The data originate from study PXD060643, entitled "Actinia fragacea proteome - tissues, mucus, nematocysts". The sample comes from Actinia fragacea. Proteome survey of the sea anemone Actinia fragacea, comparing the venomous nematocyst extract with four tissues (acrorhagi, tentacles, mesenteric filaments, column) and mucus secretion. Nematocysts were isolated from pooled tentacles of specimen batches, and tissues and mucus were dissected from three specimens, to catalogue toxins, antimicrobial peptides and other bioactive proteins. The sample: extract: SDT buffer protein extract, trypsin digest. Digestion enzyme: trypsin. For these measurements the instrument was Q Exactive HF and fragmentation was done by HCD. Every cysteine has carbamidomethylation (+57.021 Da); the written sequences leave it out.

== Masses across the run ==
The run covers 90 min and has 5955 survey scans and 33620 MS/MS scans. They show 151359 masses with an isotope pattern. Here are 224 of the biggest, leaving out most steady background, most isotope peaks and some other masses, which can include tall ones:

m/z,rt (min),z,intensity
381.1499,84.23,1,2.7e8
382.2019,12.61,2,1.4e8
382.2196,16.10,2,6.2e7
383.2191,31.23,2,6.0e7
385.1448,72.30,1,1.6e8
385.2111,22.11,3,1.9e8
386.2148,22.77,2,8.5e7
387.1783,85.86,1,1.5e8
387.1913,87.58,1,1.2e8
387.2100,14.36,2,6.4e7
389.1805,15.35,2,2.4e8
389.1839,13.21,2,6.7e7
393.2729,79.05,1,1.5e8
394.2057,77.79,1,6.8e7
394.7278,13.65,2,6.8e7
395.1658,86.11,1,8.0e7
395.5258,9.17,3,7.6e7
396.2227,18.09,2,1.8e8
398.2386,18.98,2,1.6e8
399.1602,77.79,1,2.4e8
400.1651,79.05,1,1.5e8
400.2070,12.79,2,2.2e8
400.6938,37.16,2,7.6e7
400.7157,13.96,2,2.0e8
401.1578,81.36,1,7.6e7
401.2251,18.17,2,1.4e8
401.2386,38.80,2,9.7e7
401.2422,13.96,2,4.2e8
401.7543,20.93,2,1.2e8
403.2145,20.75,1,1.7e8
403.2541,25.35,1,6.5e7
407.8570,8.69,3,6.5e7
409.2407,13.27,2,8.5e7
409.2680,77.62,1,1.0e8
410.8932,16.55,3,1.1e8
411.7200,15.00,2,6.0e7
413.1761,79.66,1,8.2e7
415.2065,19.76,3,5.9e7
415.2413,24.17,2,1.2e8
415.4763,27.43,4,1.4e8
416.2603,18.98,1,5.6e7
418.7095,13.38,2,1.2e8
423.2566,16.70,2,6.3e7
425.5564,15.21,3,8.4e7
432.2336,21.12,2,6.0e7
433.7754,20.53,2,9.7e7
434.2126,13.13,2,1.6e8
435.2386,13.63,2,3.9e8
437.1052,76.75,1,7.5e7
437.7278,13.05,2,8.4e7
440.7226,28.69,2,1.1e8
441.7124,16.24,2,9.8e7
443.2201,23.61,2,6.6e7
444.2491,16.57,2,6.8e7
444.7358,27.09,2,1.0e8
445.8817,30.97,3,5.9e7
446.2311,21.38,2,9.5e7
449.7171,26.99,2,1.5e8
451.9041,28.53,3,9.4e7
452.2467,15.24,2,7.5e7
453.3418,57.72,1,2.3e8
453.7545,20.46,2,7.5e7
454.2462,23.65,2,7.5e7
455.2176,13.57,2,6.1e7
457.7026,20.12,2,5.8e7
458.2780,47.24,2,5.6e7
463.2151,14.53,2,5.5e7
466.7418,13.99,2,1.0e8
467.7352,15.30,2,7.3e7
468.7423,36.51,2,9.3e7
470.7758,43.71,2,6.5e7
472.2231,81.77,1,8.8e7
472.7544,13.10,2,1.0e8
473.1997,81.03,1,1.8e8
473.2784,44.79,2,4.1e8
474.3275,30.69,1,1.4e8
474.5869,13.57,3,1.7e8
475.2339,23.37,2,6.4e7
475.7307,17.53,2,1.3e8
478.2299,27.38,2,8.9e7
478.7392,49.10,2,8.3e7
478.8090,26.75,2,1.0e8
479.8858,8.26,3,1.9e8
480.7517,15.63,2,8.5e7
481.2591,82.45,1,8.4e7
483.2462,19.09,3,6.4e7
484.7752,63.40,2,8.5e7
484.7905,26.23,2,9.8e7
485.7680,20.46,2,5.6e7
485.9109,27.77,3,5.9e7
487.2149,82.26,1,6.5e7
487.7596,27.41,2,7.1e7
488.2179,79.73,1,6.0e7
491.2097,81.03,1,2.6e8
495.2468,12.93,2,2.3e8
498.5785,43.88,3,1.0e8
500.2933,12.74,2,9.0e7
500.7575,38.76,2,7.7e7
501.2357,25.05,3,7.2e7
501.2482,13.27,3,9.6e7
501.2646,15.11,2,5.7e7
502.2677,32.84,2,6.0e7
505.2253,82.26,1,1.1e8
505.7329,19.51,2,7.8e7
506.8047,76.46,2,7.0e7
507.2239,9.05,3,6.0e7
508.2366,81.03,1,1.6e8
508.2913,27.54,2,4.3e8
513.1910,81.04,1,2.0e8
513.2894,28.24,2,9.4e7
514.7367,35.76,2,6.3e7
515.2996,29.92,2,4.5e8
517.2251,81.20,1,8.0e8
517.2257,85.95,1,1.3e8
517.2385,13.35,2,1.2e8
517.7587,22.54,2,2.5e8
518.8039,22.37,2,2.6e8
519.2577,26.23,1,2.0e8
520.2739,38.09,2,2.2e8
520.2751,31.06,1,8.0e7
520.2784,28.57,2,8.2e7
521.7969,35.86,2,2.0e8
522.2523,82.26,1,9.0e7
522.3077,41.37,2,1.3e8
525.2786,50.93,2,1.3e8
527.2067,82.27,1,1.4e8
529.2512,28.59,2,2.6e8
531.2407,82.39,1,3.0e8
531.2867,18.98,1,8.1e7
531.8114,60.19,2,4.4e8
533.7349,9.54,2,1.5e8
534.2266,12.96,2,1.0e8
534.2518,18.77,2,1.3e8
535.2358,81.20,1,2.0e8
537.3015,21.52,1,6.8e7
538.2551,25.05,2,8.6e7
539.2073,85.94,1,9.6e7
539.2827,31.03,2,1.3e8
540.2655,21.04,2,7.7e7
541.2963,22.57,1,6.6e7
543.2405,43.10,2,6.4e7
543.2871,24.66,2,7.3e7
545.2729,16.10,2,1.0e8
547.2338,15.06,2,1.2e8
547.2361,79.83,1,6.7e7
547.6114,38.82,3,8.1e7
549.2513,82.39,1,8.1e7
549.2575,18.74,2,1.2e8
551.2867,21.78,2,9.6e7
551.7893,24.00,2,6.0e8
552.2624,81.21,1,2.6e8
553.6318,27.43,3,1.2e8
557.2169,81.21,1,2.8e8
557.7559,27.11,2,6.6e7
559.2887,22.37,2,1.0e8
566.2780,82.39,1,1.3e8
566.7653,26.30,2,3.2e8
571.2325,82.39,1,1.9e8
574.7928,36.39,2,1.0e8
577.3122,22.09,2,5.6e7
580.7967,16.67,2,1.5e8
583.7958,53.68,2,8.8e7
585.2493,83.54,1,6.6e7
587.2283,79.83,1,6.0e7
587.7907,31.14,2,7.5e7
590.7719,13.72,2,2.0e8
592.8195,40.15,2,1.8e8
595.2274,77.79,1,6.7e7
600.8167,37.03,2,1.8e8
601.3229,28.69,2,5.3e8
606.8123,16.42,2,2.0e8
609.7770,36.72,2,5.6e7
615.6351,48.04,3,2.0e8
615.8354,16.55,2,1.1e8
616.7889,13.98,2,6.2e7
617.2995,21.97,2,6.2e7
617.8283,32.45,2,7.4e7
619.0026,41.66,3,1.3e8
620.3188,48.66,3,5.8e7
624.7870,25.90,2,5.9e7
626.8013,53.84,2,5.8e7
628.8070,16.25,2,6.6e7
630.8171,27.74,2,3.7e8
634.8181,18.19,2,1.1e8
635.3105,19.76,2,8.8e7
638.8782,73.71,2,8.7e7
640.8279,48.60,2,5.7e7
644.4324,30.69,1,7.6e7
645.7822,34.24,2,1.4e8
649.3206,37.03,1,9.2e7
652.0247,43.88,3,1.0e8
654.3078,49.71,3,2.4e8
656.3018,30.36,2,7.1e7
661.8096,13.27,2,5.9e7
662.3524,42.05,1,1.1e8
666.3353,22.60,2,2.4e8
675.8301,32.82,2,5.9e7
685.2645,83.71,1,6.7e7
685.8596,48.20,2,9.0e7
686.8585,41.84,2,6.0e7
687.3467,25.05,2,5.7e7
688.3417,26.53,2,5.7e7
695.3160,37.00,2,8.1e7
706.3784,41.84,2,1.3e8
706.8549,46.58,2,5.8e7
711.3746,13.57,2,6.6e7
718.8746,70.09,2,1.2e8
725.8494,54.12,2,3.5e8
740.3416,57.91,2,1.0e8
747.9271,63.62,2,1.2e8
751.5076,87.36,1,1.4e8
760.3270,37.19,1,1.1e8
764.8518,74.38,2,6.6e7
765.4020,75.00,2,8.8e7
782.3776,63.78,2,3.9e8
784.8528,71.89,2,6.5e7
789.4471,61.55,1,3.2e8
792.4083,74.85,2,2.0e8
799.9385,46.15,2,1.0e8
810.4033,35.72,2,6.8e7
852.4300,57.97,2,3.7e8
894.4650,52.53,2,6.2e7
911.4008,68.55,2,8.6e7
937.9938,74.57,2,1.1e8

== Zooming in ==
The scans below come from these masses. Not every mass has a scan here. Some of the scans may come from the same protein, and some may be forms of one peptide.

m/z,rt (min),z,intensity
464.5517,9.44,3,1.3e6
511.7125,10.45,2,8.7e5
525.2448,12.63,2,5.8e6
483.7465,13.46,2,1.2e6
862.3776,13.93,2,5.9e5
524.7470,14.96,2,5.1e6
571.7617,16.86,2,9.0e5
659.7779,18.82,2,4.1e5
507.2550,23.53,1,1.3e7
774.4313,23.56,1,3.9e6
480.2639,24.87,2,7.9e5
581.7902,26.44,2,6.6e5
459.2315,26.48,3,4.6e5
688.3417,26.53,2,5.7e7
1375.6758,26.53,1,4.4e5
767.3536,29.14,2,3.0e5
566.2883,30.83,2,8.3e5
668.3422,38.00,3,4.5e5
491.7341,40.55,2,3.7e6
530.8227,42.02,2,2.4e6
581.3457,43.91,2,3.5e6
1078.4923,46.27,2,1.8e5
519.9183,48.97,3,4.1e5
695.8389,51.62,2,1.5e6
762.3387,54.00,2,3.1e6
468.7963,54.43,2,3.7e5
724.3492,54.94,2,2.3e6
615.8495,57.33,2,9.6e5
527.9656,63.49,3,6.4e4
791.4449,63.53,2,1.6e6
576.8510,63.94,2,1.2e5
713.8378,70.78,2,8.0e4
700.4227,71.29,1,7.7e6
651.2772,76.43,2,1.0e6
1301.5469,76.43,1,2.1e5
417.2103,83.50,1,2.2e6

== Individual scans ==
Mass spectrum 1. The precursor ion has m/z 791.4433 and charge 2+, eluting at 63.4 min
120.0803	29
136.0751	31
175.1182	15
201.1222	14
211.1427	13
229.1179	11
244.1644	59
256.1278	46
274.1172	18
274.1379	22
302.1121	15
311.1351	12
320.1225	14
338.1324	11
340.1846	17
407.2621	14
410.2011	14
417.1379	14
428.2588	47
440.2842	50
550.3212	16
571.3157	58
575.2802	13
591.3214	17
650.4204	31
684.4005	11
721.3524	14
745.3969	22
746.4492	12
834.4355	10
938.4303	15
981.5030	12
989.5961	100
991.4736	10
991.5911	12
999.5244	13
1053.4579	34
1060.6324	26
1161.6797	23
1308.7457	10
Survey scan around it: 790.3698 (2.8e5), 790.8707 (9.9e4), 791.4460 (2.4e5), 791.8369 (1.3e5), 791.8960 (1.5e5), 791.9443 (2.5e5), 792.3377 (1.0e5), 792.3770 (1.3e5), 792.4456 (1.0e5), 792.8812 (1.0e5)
Top candidate: SSVFTAPLEPIPVPK - high
Source protein: Microtubule-associated protein Jupiter (LOC116295621, A0A6P8HVG6, Actinia tenebrosa)
Identified fragments: Imm-F (120.0803), int. PL (211.1427), y2 (244.1644), b3-H2O (256.1278), b3 (274.1379), int. PLE (340.1846), int. PIPV (407.2621), y4 (440.2842), int. PLEPI (550.3212), b6-H2O (575.2802), y6 (650.4204), y9 (989.5961), y10 (1060.6324), y11 (1161.6797), y12 (1308.7457)

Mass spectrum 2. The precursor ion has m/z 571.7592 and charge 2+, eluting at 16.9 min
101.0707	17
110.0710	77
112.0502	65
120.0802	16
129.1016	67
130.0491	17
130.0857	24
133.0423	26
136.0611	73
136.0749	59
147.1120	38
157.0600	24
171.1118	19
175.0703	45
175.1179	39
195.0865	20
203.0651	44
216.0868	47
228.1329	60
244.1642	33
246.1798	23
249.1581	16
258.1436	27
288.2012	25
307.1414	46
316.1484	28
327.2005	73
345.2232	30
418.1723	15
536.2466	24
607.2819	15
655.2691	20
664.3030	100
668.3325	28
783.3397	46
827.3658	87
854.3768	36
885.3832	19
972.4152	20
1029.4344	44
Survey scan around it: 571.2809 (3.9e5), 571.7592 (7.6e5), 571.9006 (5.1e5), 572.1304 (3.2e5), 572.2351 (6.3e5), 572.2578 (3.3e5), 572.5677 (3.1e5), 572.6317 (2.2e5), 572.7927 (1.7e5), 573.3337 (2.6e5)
Top candidate: IGSGCSSYVGR - fairly high
Source protein: Metalloendopeptidase (LOC116306207, A0A6P8J3F8, Actinia tenebrosa)
Identified fragments: Imm-C(cam) (133.0423), Imm-Y (136.0749), b2 (171.1118), y1 (175.1179), b3 (258.1436), y6 (668.3325), y8 (885.3832), y9 (972.4152), y10 (1029.4344)

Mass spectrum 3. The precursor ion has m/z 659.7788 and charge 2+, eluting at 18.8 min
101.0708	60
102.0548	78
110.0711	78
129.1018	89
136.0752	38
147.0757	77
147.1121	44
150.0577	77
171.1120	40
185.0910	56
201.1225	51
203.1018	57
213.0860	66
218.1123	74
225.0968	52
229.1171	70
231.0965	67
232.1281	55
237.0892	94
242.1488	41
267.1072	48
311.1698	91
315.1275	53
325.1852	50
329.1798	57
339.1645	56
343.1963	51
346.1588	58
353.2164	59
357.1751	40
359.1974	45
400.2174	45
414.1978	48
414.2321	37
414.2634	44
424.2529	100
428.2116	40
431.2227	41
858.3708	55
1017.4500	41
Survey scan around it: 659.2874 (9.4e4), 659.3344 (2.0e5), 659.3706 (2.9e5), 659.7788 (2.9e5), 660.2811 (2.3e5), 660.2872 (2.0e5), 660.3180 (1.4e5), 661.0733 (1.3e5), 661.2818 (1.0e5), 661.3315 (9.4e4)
Top candidate: ETTEAVNHAESM - low
Source protein: Stress-70 protein, mitochondrial-like (LOC116296580, A0A6P8HYV7, Actinia tenebrosa), if the peptide is right
Identified fragments: a1 (102.0548), Imm-H (110.0711), y1 (150.0577), a2 (203.1018), b2-H2O (213.0860), b2 (231.0965), y2 (237.0892), int. EAVN (414.1978), y8 (858.3708)

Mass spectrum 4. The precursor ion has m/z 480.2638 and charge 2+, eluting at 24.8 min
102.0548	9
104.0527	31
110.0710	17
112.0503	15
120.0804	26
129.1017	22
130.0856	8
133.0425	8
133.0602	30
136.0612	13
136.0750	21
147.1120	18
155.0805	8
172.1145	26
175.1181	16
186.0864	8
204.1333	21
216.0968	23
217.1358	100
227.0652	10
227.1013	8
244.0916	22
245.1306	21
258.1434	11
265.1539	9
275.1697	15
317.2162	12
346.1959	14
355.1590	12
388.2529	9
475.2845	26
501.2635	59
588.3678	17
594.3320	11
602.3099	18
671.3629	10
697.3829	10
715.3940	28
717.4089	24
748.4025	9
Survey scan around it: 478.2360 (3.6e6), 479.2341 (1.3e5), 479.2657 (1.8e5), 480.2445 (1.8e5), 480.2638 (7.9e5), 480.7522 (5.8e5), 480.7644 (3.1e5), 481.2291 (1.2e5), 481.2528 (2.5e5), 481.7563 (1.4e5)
Top candidate: MLLTPEQK - low; alternatively MILTPEQK - low
Source protein: Metalloendopeptidase (LOC116306207, A0A6P8J3F8, Actinia tenebrosa)
Identified fragments (top candidate): Imm-E (102.0548), Imm-M (104.0527), y1-H2O (129.1017), y1-NH3 (130.0856), y1 (147.1120), a2 (217.1358), int. PE (227.1013), b2 (245.1306), y2-NH3 (258.1434), y2 (275.1697), int. PEQ (355.1590), y4 (501.2635), y5 (602.3099), y6-H2O (697.3829), y6 (715.3940)

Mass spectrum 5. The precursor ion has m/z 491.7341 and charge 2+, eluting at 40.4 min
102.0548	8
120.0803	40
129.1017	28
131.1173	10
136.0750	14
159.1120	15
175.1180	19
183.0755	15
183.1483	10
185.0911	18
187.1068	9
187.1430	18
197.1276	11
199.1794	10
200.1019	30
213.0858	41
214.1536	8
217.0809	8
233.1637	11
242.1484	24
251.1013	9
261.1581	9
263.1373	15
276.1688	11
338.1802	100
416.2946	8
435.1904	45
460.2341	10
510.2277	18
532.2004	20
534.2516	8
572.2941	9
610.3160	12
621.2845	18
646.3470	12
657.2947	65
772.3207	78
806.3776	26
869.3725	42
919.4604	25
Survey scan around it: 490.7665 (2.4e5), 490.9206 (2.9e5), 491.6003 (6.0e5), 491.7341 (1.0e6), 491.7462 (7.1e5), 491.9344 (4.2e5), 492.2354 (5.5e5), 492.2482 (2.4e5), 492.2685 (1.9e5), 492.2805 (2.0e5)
Top candidate: IPDFGDYR - high
Source protein: Cytochrome b-c1 complex subunit Rieske, mitochondrial (LOC116300614, A0A6P8IF78, Actinia tenebrosa)
Identified fragments: Imm-F (120.0803), Imm-Y (136.0750), y1 (175.1180), a2 (183.1483), int. PD-CO (185.0911), int. PD (213.0858), y2 (338.1802), y7^2 (435.1904), y4 (510.2277), int. PDFGD (532.2004), y5 (657.2947), y6 (772.3207), y7 (869.3725)

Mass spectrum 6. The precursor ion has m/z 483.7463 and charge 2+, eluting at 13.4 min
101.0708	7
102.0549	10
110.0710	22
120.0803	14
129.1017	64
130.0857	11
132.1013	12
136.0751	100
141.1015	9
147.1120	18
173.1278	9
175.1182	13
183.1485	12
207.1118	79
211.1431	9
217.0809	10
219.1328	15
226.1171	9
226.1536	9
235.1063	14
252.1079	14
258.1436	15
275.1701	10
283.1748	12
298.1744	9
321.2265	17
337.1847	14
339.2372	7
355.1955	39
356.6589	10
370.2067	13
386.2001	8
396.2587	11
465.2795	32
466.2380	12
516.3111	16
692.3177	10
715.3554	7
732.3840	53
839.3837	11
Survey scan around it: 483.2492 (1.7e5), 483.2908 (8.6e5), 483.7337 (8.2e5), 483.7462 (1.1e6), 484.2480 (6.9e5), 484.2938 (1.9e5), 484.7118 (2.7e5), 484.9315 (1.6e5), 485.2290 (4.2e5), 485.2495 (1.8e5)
Top candidate: AYSELQQK - high
Source protein: Stress-70 protein, mitochondrial-like (LOC116296580, A0A6P8HYV7, Actinia tenebrosa)
Identified fragments: Imm-Q (101.0708), Imm-E (102.0549), y1-H2O (129.1017), y1-NH3 (130.0857), Imm-Y (136.0751), y1 (147.1120), a2 (207.1118), int. SE (217.0809), b2 (235.1063), y2-NH3 (258.1436), y2 (275.1701), int. LQQ (370.2067), y3-NH3 (386.2001), y4 (516.3111), b6 (692.3177), y6-NH3 (715.3554), y6 (732.3840)

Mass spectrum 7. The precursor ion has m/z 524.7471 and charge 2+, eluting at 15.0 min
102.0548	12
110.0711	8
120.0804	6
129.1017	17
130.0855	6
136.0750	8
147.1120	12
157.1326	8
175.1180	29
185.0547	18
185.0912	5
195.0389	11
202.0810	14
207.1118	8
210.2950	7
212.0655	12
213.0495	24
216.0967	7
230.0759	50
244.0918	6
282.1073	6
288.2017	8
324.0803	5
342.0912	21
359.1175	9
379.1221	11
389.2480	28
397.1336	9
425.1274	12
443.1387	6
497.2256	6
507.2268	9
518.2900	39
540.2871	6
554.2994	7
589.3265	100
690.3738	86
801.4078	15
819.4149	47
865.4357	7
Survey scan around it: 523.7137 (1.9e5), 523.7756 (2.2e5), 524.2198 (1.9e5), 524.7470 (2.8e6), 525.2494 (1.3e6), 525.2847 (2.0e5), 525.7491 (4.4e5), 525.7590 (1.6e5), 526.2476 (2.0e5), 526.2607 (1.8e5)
Top candidate: DNETAETIR - high
Source protein: Stress-70 protein, mitochondrial-like (LOC116296580, A0A6P8HYV7, Actinia tenebrosa)
Identified fragments: Imm-E (102.0548), y1 (175.1180), a2 (202.0810), b2-H2O (212.0655), b2-NH3 (213.0495), int. NE-CO (216.0967), b2 (230.0759), int. NE (244.0918), y2 (288.2017), b3-NH3 (342.0912), b3 (359.1175), y3 (389.2480), b4-NH3 (443.1387), y4 (518.2900), y5 (589.3265), y6 (690.3738), y7-H2O (801.4078), y7 (819.4149)

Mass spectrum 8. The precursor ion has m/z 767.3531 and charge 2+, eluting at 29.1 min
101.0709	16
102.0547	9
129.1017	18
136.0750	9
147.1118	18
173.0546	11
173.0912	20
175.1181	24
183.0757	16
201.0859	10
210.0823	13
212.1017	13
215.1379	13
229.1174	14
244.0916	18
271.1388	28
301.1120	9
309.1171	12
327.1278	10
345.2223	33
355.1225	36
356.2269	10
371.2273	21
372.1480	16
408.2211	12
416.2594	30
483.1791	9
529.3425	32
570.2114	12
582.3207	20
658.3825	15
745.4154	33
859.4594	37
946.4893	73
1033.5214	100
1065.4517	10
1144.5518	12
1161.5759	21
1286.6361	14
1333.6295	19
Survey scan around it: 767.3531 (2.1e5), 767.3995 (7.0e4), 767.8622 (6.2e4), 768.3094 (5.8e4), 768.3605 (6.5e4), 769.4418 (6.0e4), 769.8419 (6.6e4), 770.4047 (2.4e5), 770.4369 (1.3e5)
Top candidate: EAGDQSSNSELAGLR - fairly high
Source protein: Pre-mRNA-splicing regulator WTAP-like (LOC116295831, A0A6P8HW96, Actinia tenebrosa)
Identified fragments: Imm-Q (101.0709), a1 (102.0547), int. GD (173.0546), a2 (173.0912), y1 (175.1181), b2-H2O (183.0757), b2 (201.0859), int. DQ (244.0916), int. GDQ (301.1120), y3 (345.2223), b4-H2O (355.1225), int. AGDQ (372.1480), y4 (416.2594), b5-H2O (483.1791), y5 (529.3425), b6-H2O (570.2114), y6 (658.3825), y7 (745.4154), y8 (859.4594), y9 (946.4893), y10 (1033.5214), y11-NH3 (1144.5518), y11 (1161.5759), y13 (1333.6295)

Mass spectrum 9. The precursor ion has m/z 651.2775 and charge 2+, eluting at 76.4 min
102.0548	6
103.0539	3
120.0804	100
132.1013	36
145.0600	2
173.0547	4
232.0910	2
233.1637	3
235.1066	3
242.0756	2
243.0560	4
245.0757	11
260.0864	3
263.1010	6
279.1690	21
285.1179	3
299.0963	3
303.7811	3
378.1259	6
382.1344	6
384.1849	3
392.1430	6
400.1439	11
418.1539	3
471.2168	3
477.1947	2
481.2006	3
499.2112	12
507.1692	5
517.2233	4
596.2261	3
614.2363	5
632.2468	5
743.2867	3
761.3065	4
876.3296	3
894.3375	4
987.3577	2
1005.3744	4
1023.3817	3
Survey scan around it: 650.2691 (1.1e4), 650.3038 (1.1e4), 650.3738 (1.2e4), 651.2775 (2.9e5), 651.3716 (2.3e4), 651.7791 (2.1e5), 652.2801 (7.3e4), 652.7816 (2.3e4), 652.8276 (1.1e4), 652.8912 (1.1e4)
Top candidate: DGSGTVDFDEFI - high
Source protein: Calcyphosin-like protein (LOC116299150, A0A6P8ICR7, Actinia tenebrosa)
Identified fragments: Imm-E (102.0548), Imm-F (120.0804), y1 (132.1013), a2 (145.0600), b2 (173.0547), a3 (232.0910), int. DF-CO (235.1066), b3-H2O (242.0756), int. DE (245.0757), b3 (260.0864), int. DF (263.1010), y2 (279.1690), b4-H2O (299.0963), int. DFD (378.1259), int. FDE (392.1430), b5-H2O (400.1439), b5 (418.1539), int. VDFD (477.1947), b6-H2O (499.2112), int. DFDE (507.1692), b6 (517.2233), b7-H2O (614.2363), b7 (632.2468), b8-H2O (761.3065), b9-H2O (876.3296), b9 (894.3375), b10-H2O (1005.3744), b10 (1023.3817)

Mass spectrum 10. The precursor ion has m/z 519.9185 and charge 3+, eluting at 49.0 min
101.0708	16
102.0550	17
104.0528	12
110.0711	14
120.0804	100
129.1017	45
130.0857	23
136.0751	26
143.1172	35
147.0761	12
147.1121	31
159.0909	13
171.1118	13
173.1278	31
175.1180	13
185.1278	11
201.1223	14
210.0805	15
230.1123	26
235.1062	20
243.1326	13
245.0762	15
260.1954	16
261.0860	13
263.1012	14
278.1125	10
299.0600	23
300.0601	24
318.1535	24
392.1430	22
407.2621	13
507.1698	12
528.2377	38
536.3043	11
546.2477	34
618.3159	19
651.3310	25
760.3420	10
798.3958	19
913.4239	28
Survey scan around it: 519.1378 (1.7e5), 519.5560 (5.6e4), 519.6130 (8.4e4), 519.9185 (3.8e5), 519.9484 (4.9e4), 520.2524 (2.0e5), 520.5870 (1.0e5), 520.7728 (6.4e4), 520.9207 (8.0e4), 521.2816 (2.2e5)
Top candidate: KDGSGTVDFDEFIK - high
Source protein: Calcyphosin-like protein (LOC116299150, A0A6P8ICR7, Actinia tenebrosa)
Identified fragments: Imm-E (102.0550), Imm-F (120.0804), y1-H2O (129.1017), y1-NH3 (130.0857), y1 (147.1121), int. TV-CO (173.1278), int. TV (201.1223), int. DF-CO (235.1062), int. DE (245.0762), y2 (260.1954), int. DF (263.1012), int. FDE (392.1430), y3 (407.2621), int. DFDE (507.1698), b6-H2O (528.2377), y4 (536.3043), b6 (546.2477), y5 (651.3310), b8 (760.3420), y6 (798.3958), y7 (913.4239)

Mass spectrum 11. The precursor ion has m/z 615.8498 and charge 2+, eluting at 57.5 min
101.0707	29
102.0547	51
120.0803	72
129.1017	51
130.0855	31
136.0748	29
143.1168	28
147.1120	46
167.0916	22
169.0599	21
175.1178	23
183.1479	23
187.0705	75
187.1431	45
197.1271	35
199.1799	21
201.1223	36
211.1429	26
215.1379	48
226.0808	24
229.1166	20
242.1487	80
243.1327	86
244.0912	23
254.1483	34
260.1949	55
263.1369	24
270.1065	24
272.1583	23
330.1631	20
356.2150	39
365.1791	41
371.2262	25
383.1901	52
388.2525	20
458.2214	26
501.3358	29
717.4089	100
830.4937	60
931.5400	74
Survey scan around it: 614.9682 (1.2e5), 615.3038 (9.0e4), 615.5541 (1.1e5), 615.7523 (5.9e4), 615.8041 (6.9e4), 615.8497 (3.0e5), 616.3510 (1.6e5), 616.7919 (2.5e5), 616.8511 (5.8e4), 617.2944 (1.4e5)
Top candidate: EGLTLTDLQLK - high
Source protein: GrpE protein homolog (LOC116305516, A0A6P8IZZ6, Actinia tenebrosa)
Identified fragments: Imm-Q (101.0707), a1 (102.0547), y1-H2O (129.1017), y1-NH3 (130.0855), y1 (147.1120), b2-H2O (169.0599), b2 (187.0705), int. LT-CO (187.1431), int. LT-H2O (197.1271), int. DL-CO (201.1223), int. LT (215.1379), int. DL (229.1166), int. LQ (242.1487), y2 (260.1949), a3 (272.1583), int. LTD (330.1631), y3-NH3 (371.2262), b4-H2O (383.1901), y3 (388.2525), int. TDLQ (458.2214), y4 (501.3358), y6 (717.4089), y7 (830.4937), y8 (931.5400)

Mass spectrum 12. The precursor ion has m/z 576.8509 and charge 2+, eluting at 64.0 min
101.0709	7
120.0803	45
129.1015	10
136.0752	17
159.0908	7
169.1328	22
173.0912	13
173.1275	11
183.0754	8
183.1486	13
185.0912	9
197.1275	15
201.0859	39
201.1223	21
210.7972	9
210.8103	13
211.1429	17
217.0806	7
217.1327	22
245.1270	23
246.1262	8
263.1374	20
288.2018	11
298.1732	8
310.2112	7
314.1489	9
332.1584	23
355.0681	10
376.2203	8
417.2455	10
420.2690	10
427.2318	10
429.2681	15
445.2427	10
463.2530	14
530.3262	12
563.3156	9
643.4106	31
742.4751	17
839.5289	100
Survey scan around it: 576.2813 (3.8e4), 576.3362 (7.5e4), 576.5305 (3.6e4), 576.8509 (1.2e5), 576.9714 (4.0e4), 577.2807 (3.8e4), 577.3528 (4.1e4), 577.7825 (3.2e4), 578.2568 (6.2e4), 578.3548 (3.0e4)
Top candidate: EAIPVLLEIR - high
Source protein: N-acylethanolamine-hydrolyzing acid amidase (LOC116296810, A0A6P8I7U0, Actinia tenebrosa)
Identified fragments: a2 (173.0912), b2-H2O (183.0754), b2 (201.0859), y2 (288.2018), int. IPV (310.2112), y3 (417.2455), y7^2 (420.2690), y4 (530.3262), y5 (643.4106), y6 (742.4751), y7 (839.5289)

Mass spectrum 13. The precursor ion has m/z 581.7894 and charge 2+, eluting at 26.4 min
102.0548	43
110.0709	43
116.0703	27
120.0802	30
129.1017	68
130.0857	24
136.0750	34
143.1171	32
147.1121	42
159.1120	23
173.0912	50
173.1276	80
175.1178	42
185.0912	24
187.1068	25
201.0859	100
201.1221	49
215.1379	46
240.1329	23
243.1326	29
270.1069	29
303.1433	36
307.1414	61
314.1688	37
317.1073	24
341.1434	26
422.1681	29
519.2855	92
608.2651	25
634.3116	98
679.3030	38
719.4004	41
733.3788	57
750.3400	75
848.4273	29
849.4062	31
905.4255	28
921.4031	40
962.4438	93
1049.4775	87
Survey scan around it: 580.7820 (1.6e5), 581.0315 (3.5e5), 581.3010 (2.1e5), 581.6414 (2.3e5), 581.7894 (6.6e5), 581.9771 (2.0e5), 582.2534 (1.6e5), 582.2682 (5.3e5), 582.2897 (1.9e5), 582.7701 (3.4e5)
Top candidate: LSGGDVDASVSR - high
Source protein: Metalloendopeptidase (LOC116306207, A0A6P8J3F8, Actinia tenebrosa)
Identified fragments: a2 (173.1276), y1 (175.1178), b2 (201.1221), b3-H2O (240.1329), int. SGGD (317.1073), y5 (519.2855), y6 (634.3116), y7 (733.3788), y9 (905.4255), y10 (962.4438), y11 (1049.4775)

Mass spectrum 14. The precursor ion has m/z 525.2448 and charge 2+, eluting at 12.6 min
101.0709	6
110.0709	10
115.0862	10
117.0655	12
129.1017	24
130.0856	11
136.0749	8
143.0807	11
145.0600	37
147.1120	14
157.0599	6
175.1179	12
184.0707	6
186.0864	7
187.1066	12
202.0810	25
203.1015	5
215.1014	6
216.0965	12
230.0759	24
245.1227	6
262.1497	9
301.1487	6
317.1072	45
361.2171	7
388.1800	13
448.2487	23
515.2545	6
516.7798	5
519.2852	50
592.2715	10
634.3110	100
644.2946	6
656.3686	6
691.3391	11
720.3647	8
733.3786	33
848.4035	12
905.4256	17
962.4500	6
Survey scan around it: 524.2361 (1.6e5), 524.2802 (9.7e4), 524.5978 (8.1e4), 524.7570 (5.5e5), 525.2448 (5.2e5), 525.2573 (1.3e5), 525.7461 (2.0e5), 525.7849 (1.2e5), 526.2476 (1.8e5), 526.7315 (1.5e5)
Against scan 13, the neutral mass is about 113.09 Da lighter. Shared peaks include that scan's y1, y5, y6, y7, y9 and y10.
Top candidate: SGGDVDASVSR - high
Source protein: Metalloendopeptidase (LOC116306207, A0A6P8J3F8, Actinia tenebrosa)
Identified fragments: a2 (117.0655), b2 (145.0600), y1 (175.1179), b3-H2O (184.0707), int. SV (187.1066), b3 (202.0810), int. DV (215.1014), int. GGD (230.0759), y2-NH3 (245.1227), y2 (262.1497), b4 (317.1072), y3 (361.2171), y4 (448.2487), y5 (519.2852), y6 (634.3110), y7 (733.3786), y8 (848.4035), y9 (905.4256), y10 (962.4500)

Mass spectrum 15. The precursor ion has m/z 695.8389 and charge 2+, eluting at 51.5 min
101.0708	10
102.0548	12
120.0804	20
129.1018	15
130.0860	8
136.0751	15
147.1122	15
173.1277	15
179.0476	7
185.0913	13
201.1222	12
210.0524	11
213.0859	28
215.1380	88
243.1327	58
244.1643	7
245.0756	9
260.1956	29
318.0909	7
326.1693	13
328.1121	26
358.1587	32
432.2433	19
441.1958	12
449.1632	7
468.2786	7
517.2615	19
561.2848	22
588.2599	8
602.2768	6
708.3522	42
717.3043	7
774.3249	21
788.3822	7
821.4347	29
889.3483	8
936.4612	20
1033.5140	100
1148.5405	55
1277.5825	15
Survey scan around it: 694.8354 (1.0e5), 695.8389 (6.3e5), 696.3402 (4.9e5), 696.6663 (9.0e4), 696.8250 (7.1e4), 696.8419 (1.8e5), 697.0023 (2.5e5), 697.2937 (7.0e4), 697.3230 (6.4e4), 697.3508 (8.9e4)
Top candidate: IEDPDLFEGDIK - high
Source protein: MAM and LDL-receptor class A domain-containing protein 2-like (LOC116289314, A0A6P8HHH5, Actinia tenebrosa)
Identified fragments: Imm-E (102.0548), Imm-F (120.0804), y1-H2O (129.1018), y1-NH3 (130.0860), y1 (147.1122), int. DP-CO (185.0913), int. DP (213.0859), a2 (215.1380), b2 (243.1327), int. ED (245.0756), y2 (260.1956), int. PDL (326.1693), int. DPD (328.1121), b3 (358.1587), y4 (432.2433), int. DPDL (441.1958), int. FEGD (449.1632), y9^2 (517.2615), y5 (561.2848), int. PDLFE (602.2768), y6 (708.3522), y7 (821.4347), y8 (936.4612), y9 (1033.5140), y10 (1148.5405), y11 (1277.5825)

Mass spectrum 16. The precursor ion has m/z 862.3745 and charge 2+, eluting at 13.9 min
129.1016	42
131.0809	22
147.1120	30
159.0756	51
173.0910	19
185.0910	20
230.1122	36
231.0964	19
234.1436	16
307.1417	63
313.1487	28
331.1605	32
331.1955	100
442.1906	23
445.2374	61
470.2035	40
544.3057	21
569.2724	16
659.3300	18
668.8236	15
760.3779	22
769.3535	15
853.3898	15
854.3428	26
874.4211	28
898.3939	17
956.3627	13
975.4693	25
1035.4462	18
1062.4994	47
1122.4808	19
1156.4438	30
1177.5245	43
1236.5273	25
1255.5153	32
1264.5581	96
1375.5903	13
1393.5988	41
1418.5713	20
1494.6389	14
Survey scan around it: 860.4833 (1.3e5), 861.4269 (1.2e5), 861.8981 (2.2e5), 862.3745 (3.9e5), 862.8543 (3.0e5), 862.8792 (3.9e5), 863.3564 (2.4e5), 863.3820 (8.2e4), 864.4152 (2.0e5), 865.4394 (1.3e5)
Top candidate: SAATESDSTNTDVNPSK - fairly high
Source protein: GrpE protein homolog (LOC116305516, A0A6P8IZZ6, Actinia tenebrosa)
Identified fragments: y1-H2O (129.1016), a2 (131.0809), y1 (147.1120), b2 (159.0756), int. AT (173.0910), int. PS (185.0910), b3 (230.1122), int. TE (231.0964), y2 (234.1436), b4-H2O (313.1487), b4 (331.1605), y3 (331.1955), b5-H2O (442.1906), y4 (445.2374), y5 (544.3057), y6 (659.3300), y7 (760.3779), y8 (874.4211), y9 (975.4693), y10 (1062.4994), y11 (1177.5245), y12 (1264.5581), y13-H2O (1375.5903), y13 (1393.5988), y14 (1494.6389)

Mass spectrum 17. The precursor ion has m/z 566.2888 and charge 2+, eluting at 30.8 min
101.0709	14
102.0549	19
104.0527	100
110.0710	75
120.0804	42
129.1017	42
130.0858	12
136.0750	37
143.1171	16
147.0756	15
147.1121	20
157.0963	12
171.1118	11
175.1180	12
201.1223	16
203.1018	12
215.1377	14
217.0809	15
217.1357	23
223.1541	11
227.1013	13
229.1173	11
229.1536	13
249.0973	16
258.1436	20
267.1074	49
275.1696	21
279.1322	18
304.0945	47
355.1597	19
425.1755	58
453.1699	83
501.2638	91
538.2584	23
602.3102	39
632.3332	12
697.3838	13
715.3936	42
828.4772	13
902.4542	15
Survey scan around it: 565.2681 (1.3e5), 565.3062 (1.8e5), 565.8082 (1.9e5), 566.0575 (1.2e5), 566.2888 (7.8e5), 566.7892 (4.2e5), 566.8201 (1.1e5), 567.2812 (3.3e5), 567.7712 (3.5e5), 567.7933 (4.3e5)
Top candidate: GDMLLTPEQK - low; alternatively GDMILTPEQK - low
Source protein: Metalloendopeptidase (LOC116306207, A0A6P8J3F8, Actinia tenebrosa)
Identified fragments (top candidate): Imm-Q (101.0709), Imm-E (102.0549), Imm-M (104.0527), y1-H2O (129.1017), y1-NH3 (130.0858), y1 (147.1121), y2-NH3 (258.1436), y2 (275.1696), b3 (304.0945), int. PEQ (355.1597), y4 (501.2638), y5 (602.3102), y6-H2O (697.3838), y6 (715.3936), y7 (828.4772)

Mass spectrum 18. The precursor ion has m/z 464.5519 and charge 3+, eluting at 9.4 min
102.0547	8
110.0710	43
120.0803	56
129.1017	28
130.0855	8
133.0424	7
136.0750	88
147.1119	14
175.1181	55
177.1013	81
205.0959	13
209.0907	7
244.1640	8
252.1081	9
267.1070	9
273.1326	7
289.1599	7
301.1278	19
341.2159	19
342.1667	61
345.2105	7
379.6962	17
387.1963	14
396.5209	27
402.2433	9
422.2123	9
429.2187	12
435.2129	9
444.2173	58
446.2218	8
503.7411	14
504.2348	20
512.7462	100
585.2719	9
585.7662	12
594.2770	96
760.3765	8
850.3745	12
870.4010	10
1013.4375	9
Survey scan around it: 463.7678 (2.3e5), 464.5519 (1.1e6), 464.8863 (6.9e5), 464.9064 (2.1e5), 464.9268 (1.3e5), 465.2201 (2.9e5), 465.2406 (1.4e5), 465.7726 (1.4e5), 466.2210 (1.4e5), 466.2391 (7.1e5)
Top candidate: GFYHEQSRPDR - high
Source protein: Metalloendopeptidase (LOC116306207, A0A6P8J3F8, Actinia tenebrosa)
Identified fragments: Imm-E (102.0547), Imm-H (110.0710), Imm-F (120.0803), Imm-Y (136.0750), y1 (175.1181), a2 (177.1013), b2 (205.0959), int. HE (267.1070), int. YH-CO (273.1326), int. YH (301.1278), y8^3 (342.1667), y6^2 (379.6962), y3 (387.1963), y9^3 (396.5209), y7-H2O^2 (435.2129), y7^2 (444.2173), y8-H2O^2 (503.7411), y8-NH3^2 (504.2348), y8^2 (512.7462), y9-H2O^2 (585.2719), y9-NH3^2 (585.7662), y9^2 (594.2770), y7-NH3 (870.4010)

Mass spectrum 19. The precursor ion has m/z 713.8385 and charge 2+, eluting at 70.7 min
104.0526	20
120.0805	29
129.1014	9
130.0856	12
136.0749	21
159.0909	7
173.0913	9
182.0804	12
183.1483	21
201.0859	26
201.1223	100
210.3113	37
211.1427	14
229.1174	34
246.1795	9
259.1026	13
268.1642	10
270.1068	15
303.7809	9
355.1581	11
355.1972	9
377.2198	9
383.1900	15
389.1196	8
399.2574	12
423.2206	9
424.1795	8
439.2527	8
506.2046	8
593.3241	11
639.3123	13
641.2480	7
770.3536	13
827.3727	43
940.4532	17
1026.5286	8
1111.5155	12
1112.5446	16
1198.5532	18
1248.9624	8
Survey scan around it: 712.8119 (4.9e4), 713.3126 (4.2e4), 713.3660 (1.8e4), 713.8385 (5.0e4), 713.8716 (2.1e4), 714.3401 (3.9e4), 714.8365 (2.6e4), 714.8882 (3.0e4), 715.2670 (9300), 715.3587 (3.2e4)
Top candidate: none found

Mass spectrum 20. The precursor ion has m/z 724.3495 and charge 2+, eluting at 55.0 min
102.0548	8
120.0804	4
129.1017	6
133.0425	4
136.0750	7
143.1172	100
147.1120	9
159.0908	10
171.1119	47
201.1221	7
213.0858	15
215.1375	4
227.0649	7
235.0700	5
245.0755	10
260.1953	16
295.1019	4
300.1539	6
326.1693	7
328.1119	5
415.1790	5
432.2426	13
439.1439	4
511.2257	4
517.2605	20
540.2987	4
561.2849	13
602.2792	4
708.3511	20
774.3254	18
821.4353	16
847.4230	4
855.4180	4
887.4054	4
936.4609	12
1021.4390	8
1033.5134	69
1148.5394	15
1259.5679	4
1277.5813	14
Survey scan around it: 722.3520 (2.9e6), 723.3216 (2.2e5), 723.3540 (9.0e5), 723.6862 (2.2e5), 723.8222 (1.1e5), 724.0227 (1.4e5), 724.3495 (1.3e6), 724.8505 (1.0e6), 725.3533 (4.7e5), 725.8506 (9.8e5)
Compared with scan 15, this peptide measures about 57.02 Da heavier. Shared peaks include that scan's y5, y6, y7, y8, y9, y9^2, y10 and y11. Shifted by that mass: scan 15's b2 to 300.1539 (b3 here), b3 to 415.1790 (b4 here).
Top candidate: GIEDPDLFEGDIK - high
Source protein: a variant or close relative of MAM and LDL-receptor class A domain-containing protein 2-like (LOC116289314, A0A6P8HHH5, Actinia tenebrosa)
Identified fragments: Imm-E (102.0548), Imm-F (120.0804), y1-H2O (129.1017), a2 (143.1172), y1 (147.1120), b2 (171.1119), int. DP (213.0858), int. ED-H2O (227.0649), int. ED (245.0755), y2 (260.1953), b3 (300.1539), int. PDL (326.1693), int. DPD (328.1119), b4 (415.1790), y4 (432.2426), y9^2 (517.2605), y5 (561.2849), int. PDLFE (602.2792), y6 (708.3511), y7 (821.4353), b8 (887.4054), y8 (936.4609), y9 (1033.5134), y10 (1148.5394), y11-H2O (1259.5679), y11 (1277.5813)

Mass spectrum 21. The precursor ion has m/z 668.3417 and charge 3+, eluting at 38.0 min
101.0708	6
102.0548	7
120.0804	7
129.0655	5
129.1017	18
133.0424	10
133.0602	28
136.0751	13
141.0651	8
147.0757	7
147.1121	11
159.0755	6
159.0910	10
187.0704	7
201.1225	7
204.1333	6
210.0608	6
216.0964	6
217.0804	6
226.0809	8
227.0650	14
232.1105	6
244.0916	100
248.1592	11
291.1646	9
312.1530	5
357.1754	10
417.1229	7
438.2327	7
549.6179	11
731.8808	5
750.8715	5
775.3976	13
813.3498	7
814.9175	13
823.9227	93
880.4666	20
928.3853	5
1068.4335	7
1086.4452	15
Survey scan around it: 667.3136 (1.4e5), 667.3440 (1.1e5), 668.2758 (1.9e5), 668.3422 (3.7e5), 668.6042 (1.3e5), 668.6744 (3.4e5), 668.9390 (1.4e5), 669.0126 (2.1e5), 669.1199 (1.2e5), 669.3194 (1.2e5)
Top candidate: DQLPSEETDKLKEEITK - fairly high
Source protein: Stress-70 protein, mitochondrial-like (LOC116296580, A0A6P8HYV7, Actinia tenebrosa)
Identified fragments: Imm-Q (101.0708), Imm-E (102.0548), y1-H2O (129.1017), y1 (147.1121), a2 (216.0964), int. SE (217.0804), b2-H2O (226.0809), b2-NH3 (227.0650), b2 (244.0916), y2 (248.1592), b3 (357.1754), y14^3 (549.6179), y12^2 (731.8808), y13^2 (775.3976), y14-H2O^2 (814.9175), y14^2 (823.9227), y15^2 (880.4666)

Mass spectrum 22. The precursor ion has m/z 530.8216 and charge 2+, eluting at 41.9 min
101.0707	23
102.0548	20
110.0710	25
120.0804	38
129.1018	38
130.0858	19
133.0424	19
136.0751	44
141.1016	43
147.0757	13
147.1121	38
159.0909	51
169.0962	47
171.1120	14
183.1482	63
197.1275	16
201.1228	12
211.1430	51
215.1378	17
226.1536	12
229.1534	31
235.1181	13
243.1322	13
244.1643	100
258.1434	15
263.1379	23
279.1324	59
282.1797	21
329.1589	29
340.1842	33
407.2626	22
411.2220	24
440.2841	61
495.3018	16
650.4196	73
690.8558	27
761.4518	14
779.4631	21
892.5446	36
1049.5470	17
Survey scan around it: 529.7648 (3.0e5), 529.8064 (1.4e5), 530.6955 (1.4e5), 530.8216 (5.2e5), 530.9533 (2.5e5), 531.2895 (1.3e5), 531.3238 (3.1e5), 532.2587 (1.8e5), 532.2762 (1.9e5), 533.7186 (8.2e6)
Against scan 1, the neutral mass is about 521.24 Da lighter. The peaks in common include scan 1's y2, y4 and y6.
Top candidate: APLEPIPVPK - high
Source protein: Microtubule-associated protein Jupiter (LOC116295621, A0A6P8HVG6, Actinia tenebrosa)
Identified fragments: Imm-E (102.0548), y1-H2O (129.1018), y1-NH3 (130.0858), a2 (141.1016), y1 (147.1121), b2 (169.0962), int. PL-CO (183.1482), int. PV (197.1275), int. PL (211.1430), int. LE-CO (215.1378), y2-H2O (226.1536), int. LE (243.1322), y2 (244.1643), b3 (282.1797), int. PLE (340.1842), int. PIPV (407.2626), b4 (411.2220), y4 (440.2841), y9^2 (495.3018), y6 (650.4196), y7-H2O (761.4518), y7 (779.4631), y8 (892.5446)

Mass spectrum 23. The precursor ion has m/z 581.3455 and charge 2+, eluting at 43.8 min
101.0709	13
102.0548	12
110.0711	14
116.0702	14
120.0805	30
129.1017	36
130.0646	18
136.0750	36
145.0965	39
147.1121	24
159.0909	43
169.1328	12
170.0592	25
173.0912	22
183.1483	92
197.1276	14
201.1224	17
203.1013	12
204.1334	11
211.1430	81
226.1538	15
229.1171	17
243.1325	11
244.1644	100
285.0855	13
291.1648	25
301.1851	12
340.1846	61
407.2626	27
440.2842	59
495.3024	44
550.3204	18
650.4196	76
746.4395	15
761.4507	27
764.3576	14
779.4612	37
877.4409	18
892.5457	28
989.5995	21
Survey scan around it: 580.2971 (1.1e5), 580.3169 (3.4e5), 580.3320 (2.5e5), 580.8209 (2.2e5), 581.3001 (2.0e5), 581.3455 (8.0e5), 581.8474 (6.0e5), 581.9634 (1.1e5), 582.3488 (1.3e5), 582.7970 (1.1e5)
Compared with scan 22, this peptide measures about 101.05 Da heavier. Recurring here: that scan's y1, y2, y4, y6, y7, y8 and y9^2.
Top candidate: TAPLEPIPVPK - high
Source protein: Microtubule-associated protein Jupiter (LOC116295621, A0A6P8HVG6, Actinia tenebrosa)
Identified fragments: Imm-E (102.0548), y1-H2O (129.1017), a2 (145.0965), y1 (147.1121), b2 (173.0912), y2-H2O (226.1538), y2 (244.1644), int. PLE (340.1846), int. PIPV (407.2626), y4 (440.2842), y9^2 (495.3024), int. PLEPI (550.3204), y6 (650.4196), y7-H2O (761.4507), y7 (779.4612), y8 (892.5457), y9 (989.5995)

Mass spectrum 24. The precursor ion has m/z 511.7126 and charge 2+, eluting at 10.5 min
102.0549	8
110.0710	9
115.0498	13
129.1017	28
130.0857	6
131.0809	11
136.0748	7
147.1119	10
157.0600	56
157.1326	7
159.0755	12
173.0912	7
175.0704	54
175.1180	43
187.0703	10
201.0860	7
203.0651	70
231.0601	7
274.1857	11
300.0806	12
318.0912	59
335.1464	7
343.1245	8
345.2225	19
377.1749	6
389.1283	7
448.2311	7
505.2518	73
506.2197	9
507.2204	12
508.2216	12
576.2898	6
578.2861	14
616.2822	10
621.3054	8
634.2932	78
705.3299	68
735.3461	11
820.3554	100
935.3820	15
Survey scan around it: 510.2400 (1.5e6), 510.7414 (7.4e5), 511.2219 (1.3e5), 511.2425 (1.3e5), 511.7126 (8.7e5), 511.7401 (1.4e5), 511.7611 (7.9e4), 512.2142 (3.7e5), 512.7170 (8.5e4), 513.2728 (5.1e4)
Top candidate: SDDAECAVR - high
Source protein: lysozyme (LOC116290951, A0A6P8HMR8, Actinia tenebrosa)
Identified fragments: Imm-E (102.0549), int. DA-CO (159.0755), int. AE-CO (173.0912), a2 (175.0704), y1 (175.1180), int. DA (187.0703), int. AE (201.0860), b2 (203.0651), int. DD (231.0601), y2 (274.1857), b3-H2O (300.0806), b3 (318.0912), y3 (345.2225), b4 (389.1283), y4 (505.2518), y5-H2O (616.2822), y5 (634.2932), y6 (705.3299), y7 (820.3554), y8 (935.3820)

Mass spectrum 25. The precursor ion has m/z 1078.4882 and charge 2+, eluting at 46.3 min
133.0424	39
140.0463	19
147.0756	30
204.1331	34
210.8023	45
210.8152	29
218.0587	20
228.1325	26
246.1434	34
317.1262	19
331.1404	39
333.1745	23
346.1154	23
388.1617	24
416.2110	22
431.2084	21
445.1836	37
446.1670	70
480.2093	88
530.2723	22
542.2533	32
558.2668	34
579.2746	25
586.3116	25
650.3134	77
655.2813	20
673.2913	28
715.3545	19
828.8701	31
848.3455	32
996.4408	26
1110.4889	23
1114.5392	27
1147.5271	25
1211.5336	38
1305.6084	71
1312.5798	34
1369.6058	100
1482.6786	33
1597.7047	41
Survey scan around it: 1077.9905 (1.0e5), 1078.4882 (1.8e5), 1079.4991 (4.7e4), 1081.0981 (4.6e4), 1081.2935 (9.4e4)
Top candidate: GAVCGIDLGTTNSCVAVM[+15.9949]EGK isolated at M+1 - high
Source protein: Stress-70 protein, mitochondrial-like (LOC116296580, A0A6P8HYV7, Actinia tenebrosa)
Identified fragments: Imm-C(cam) (133.0424), y2 (204.1331), int. CG (218.0587), b3 (228.1325), int. VCG (317.1262), int. AVC (331.1404), y3 (333.1745), b4 (388.1617), y4-CH4SO (416.2110), b5 (445.1836), int. CGID (446.1670), y4 (480.2093), a6 (530.2723), b6 (558.2668), y5 (579.2746), y6-CH4SO (586.3116), y6 (650.3134), b7-H2O (655.2813), b7 (673.2913), y9 (996.4408), y10 (1110.4889), y11-CH4SO (1147.5271), y11 (1211.5336), y13-CH4SO (1305.6084), y12 (1312.5798), y13 (1369.6058), y14 (1482.6786), y15 (1597.7047)

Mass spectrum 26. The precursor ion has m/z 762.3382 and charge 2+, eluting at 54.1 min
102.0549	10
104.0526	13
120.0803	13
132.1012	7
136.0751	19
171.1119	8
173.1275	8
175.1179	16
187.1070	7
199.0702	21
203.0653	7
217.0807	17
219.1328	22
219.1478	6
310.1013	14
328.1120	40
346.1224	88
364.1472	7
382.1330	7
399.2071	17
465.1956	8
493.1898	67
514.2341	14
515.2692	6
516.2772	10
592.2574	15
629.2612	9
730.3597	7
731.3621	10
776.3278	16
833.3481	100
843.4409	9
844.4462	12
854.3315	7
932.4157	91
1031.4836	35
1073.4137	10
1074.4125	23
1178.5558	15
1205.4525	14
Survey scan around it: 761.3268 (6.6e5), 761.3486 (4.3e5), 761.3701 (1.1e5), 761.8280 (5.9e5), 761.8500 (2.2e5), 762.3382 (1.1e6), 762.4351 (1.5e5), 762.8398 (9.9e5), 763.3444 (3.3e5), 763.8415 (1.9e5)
Top candidate: [+42.0106]-SSEFVVGFDDSHR - high
Source protein: Microtubule-associated protein Jupiter (LOC116295621, A0A6P8HVG6, Actinia tenebrosa)
Identified fragments: a1 (102.0549), Imm-F (120.0803), y1 (175.1179), b2-H2O (199.0702), int. DS (203.0653), b2 (217.0807), b3-H2O (328.1120), b3 (346.1224), int. SEF (364.1472), y3 (399.2071), a4 (465.1956), b4 (493.1898), y4 (514.2341), b5 (592.2574), y5 (629.2612), y6 (776.3278), y7 (833.3481), y8 (932.4157), y9 (1031.4836), y10 (1178.5558)

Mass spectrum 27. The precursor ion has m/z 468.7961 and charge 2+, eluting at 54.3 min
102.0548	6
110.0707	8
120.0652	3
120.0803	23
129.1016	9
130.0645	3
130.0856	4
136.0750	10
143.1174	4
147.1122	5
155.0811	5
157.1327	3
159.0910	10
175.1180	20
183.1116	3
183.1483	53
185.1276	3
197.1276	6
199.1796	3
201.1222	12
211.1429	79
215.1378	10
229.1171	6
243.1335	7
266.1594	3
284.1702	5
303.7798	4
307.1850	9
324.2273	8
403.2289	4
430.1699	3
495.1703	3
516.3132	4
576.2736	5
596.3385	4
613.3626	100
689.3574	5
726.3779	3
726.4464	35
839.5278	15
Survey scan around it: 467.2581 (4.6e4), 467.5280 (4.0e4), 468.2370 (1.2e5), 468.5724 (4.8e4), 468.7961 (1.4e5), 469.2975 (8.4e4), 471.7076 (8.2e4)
Top candidate: PLLPLIDR - high
Source protein: N-acylethanolamine-hydrolyzing acid amidase (LOC116296810, A0A6P8I7U0, Actinia tenebrosa)
Identified fragments: y1 (175.1180), a2 (183.1483), int. ID-CO (201.1222), b2 (211.1429), int. ID (229.1171), y5^2 (307.1850), b3 (324.2273), y3 (403.2289), y4 (516.3132), y5-NH3 (596.3385), y5 (613.3626), y6 (726.4464), y7 (839.5278)

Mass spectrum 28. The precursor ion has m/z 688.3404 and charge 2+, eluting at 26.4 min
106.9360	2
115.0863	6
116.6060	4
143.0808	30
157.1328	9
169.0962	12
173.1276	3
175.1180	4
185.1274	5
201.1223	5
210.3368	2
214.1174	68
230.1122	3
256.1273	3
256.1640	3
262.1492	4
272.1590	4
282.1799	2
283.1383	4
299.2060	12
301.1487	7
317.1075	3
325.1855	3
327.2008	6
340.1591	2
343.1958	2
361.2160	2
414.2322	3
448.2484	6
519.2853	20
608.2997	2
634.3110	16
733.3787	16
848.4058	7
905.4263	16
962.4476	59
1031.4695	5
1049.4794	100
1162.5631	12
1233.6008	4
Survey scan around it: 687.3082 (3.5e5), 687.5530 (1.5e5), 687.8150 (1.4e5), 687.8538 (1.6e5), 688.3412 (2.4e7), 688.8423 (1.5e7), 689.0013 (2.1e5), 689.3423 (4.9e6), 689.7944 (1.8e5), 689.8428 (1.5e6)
Relative to scan 13, this peptide measures about 213.10 Da heavier. Recurring here: scan 13's y1, y5, y6, y7, y9, y10 and y11. Moved by the same mass: scan 13's b2 to 414.2322 (b5 here).
Top candidate: AAALSGGDVDASVSR - high
Source protein: Metalloendopeptidase (LOC116306207, A0A6P8J3F8, Actinia tenebrosa)
Identified fragments: a2 (115.0863), b2 (143.0808), int. AL-CO (157.1328), int. LS-CO (173.1276), y1 (175.1180), int. AL (185.1274), int. LS (201.1223), b3 (214.1174), int. AAL (256.1640), y2 (262.1492), int. ALS (272.1590), a4 (299.2060), int. SGGD (317.1075), b4 (327.2008), int. AALS (343.1958), y3 (361.2160), b5 (414.2322), y4 (448.2484), y5 (519.2853), y13-H2O^2 (608.2997), y6 (634.3110), y7 (733.3787), y8 (848.4058), y9 (905.4263), y10 (962.4476), y11-H2O (1031.4695), y11 (1049.4794), y12 (1162.5631), y13 (1233.6008)

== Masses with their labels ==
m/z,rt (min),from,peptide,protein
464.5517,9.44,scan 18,GFYHEQSRPDR,Metalloendopeptidase (A0A6P8J3F8)
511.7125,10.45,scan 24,SDDAECAVR,lysozyme (A0A6P8HMR8)
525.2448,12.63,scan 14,SGGDVDASVSR,Metalloendopeptidase (A0A6P8J3F8)
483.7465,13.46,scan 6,AYSELQQK,"Stress-70 protein, mitochondrial-like (A0A6P8HYV7)"
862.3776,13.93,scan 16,SAATESDSTNTDVNPSK,GrpE protein homolog (A0A6P8IZZ6)
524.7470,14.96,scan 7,DNETAETIR,"Stress-70 protein, mitochondrial-like (A0A6P8HYV7)"
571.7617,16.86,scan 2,IGSGCSSYVGR,Metalloendopeptidase (A0A6P8J3F8)
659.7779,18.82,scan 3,ETTEAVNHAESM (uncertain),"Stress-70 protein, mitochondrial-like (A0A6P8HYV7), if the peptide is right"
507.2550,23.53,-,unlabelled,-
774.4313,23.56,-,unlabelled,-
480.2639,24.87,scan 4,MLLTPEQK (I or L uncertain),Metalloendopeptidase (A0A6P8J3F8)
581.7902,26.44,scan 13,LSGGDVDASVSR,Metalloendopeptidase (A0A6P8J3F8)
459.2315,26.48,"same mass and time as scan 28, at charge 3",AAALSGGDVDASVSR,Metalloendopeptidase (A0A6P8J3F8)
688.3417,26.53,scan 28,AAALSGGDVDASVSR,Metalloendopeptidase (A0A6P8J3F8)
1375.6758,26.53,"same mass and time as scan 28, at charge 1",AAALSGGDVDASVSR,Metalloendopeptidase (A0A6P8J3F8)
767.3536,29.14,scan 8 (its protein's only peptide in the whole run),EAGDQSSNSELAGLR,Pre-mRNA-splicing regulator WTAP-like (A0A6P8HW96) (rests on one peptide)
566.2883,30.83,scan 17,GDMLLTPEQK (I or L uncertain),Metalloendopeptidase (A0A6P8J3F8)
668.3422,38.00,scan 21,DQLPSEETDKLKEEITK,"Stress-70 protein, mitochondrial-like (A0A6P8HYV7)"
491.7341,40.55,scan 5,IPDFGDYR,"Cytochrome b-c1 complex subunit Rieske, mitochondrial (A0A6P8IF78)"
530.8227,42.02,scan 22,APLEPIPVPK,Microtubule-associated protein Jupiter (A0A6P8HVG6)
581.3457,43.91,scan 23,TAPLEPIPVPK,Microtubule-associated protein Jupiter (A0A6P8HVG6)
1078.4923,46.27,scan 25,GAVCGIDLGTTNSCVAVM[+15.9949]EGK isolated at M+1,"Stress-70 protein, mitochondrial-like (A0A6P8HYV7)"
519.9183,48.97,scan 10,KDGSGTVDFDEFIK,Calcyphosin-like protein (A0A6P8ICR7)
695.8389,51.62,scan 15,IEDPDLFEGDIK,MAM and LDL-receptor class A domain-containing protein 2-like (A0A6P8HHH5)
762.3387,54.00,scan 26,[+42.0106]-SSEFVVGFDDSHR,Microtubule-associated protein Jupiter (A0A6P8HVG6)
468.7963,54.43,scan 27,PLLPLIDR,N-acylethanolamine-hydrolyzing acid amidase (A0A6P8I7U0)
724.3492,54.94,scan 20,GIEDPDLFEGDIK,a variant or close relative of MAM and LDL-receptor class A domain-containing protein 2-like (A0A6P8HHH5)
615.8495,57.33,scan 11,EGLTLTDLQLK,GrpE protein homolog (A0A6P8IZZ6)
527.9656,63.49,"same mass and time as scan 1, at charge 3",SSVFTAPLEPIPVPK,Microtubule-associated protein Jupiter (A0A6P8HVG6)
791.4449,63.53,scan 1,SSVFTAPLEPIPVPK,Microtubule-associated protein Jupiter (A0A6P8HVG6)
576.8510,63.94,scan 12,EAIPVLLEIR,N-acylethanolamine-hydrolyzing acid amidase (A0A6P8I7U0)
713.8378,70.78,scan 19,unlabelled,-
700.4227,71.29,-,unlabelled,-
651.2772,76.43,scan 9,DGSGTVDFDEFI,Calcyphosin-like protein (A0A6P8ICR7)
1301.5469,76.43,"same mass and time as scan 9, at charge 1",DGSGTVDFDEFI,Calcyphosin-like protein (A0A6P8ICR7)
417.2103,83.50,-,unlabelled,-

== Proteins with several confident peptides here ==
- Scans 1, 22, 23 and 26: 4 peptides of Microtubule-associated protein Jupiter (LOC116295621, A0A6P8HVG6, Actinia tenebrosa). These scans cover residues 2-14 and 79-93 of its 134 residues.
- Scans 2, 4, 13, 14, 17, 18 and 28: 7 peptides of Metalloendopeptidase (LOC116306207, A0A6P8J3F8, Actinia tenebrosa). These scans cover residues 30-54, 114-124 and 152-162 of its 298 residues.
- Scans 6, 7, 21 and 25: 4 peptides of Stress-70 protein, mitochondrial-like (LOC116296580, A0A6P8HYV7, Actinia tenebrosa). These scans cover residues 56-76, 541-557, 566-574 and 576-583 of its 626 residues. Scan 3 may belong here too.
- Scans 9 and 10: 2 peptides of Calcyphosin-like protein (LOC116299150, A0A6P8ICR7, Actinia tenebrosa). These scans cover residues 87-100 of its 206 residues.
- Scans 11 and 16: 2 peptides of GrpE protein homolog (LOC116305516, A0A6P8IZZ6, Actinia tenebrosa). These scans cover residues 40-56 and 154-164 of its 230 residues.
- Scans 12 and 27: 2 peptides of N-acylethanolamine-hydrolyzing acid amidase (LOC116296810, A0A6P8I7U0, Actinia tenebrosa). These scans cover residues 63-70 and 201-210 of its 345 residues.
- Scans 15 and 20: 2 peptides of MAM and LDL-receptor class A domain-containing protein 2-like (LOC116289314, A0A6P8HHH5, Actinia tenebrosa) or of its close relatives.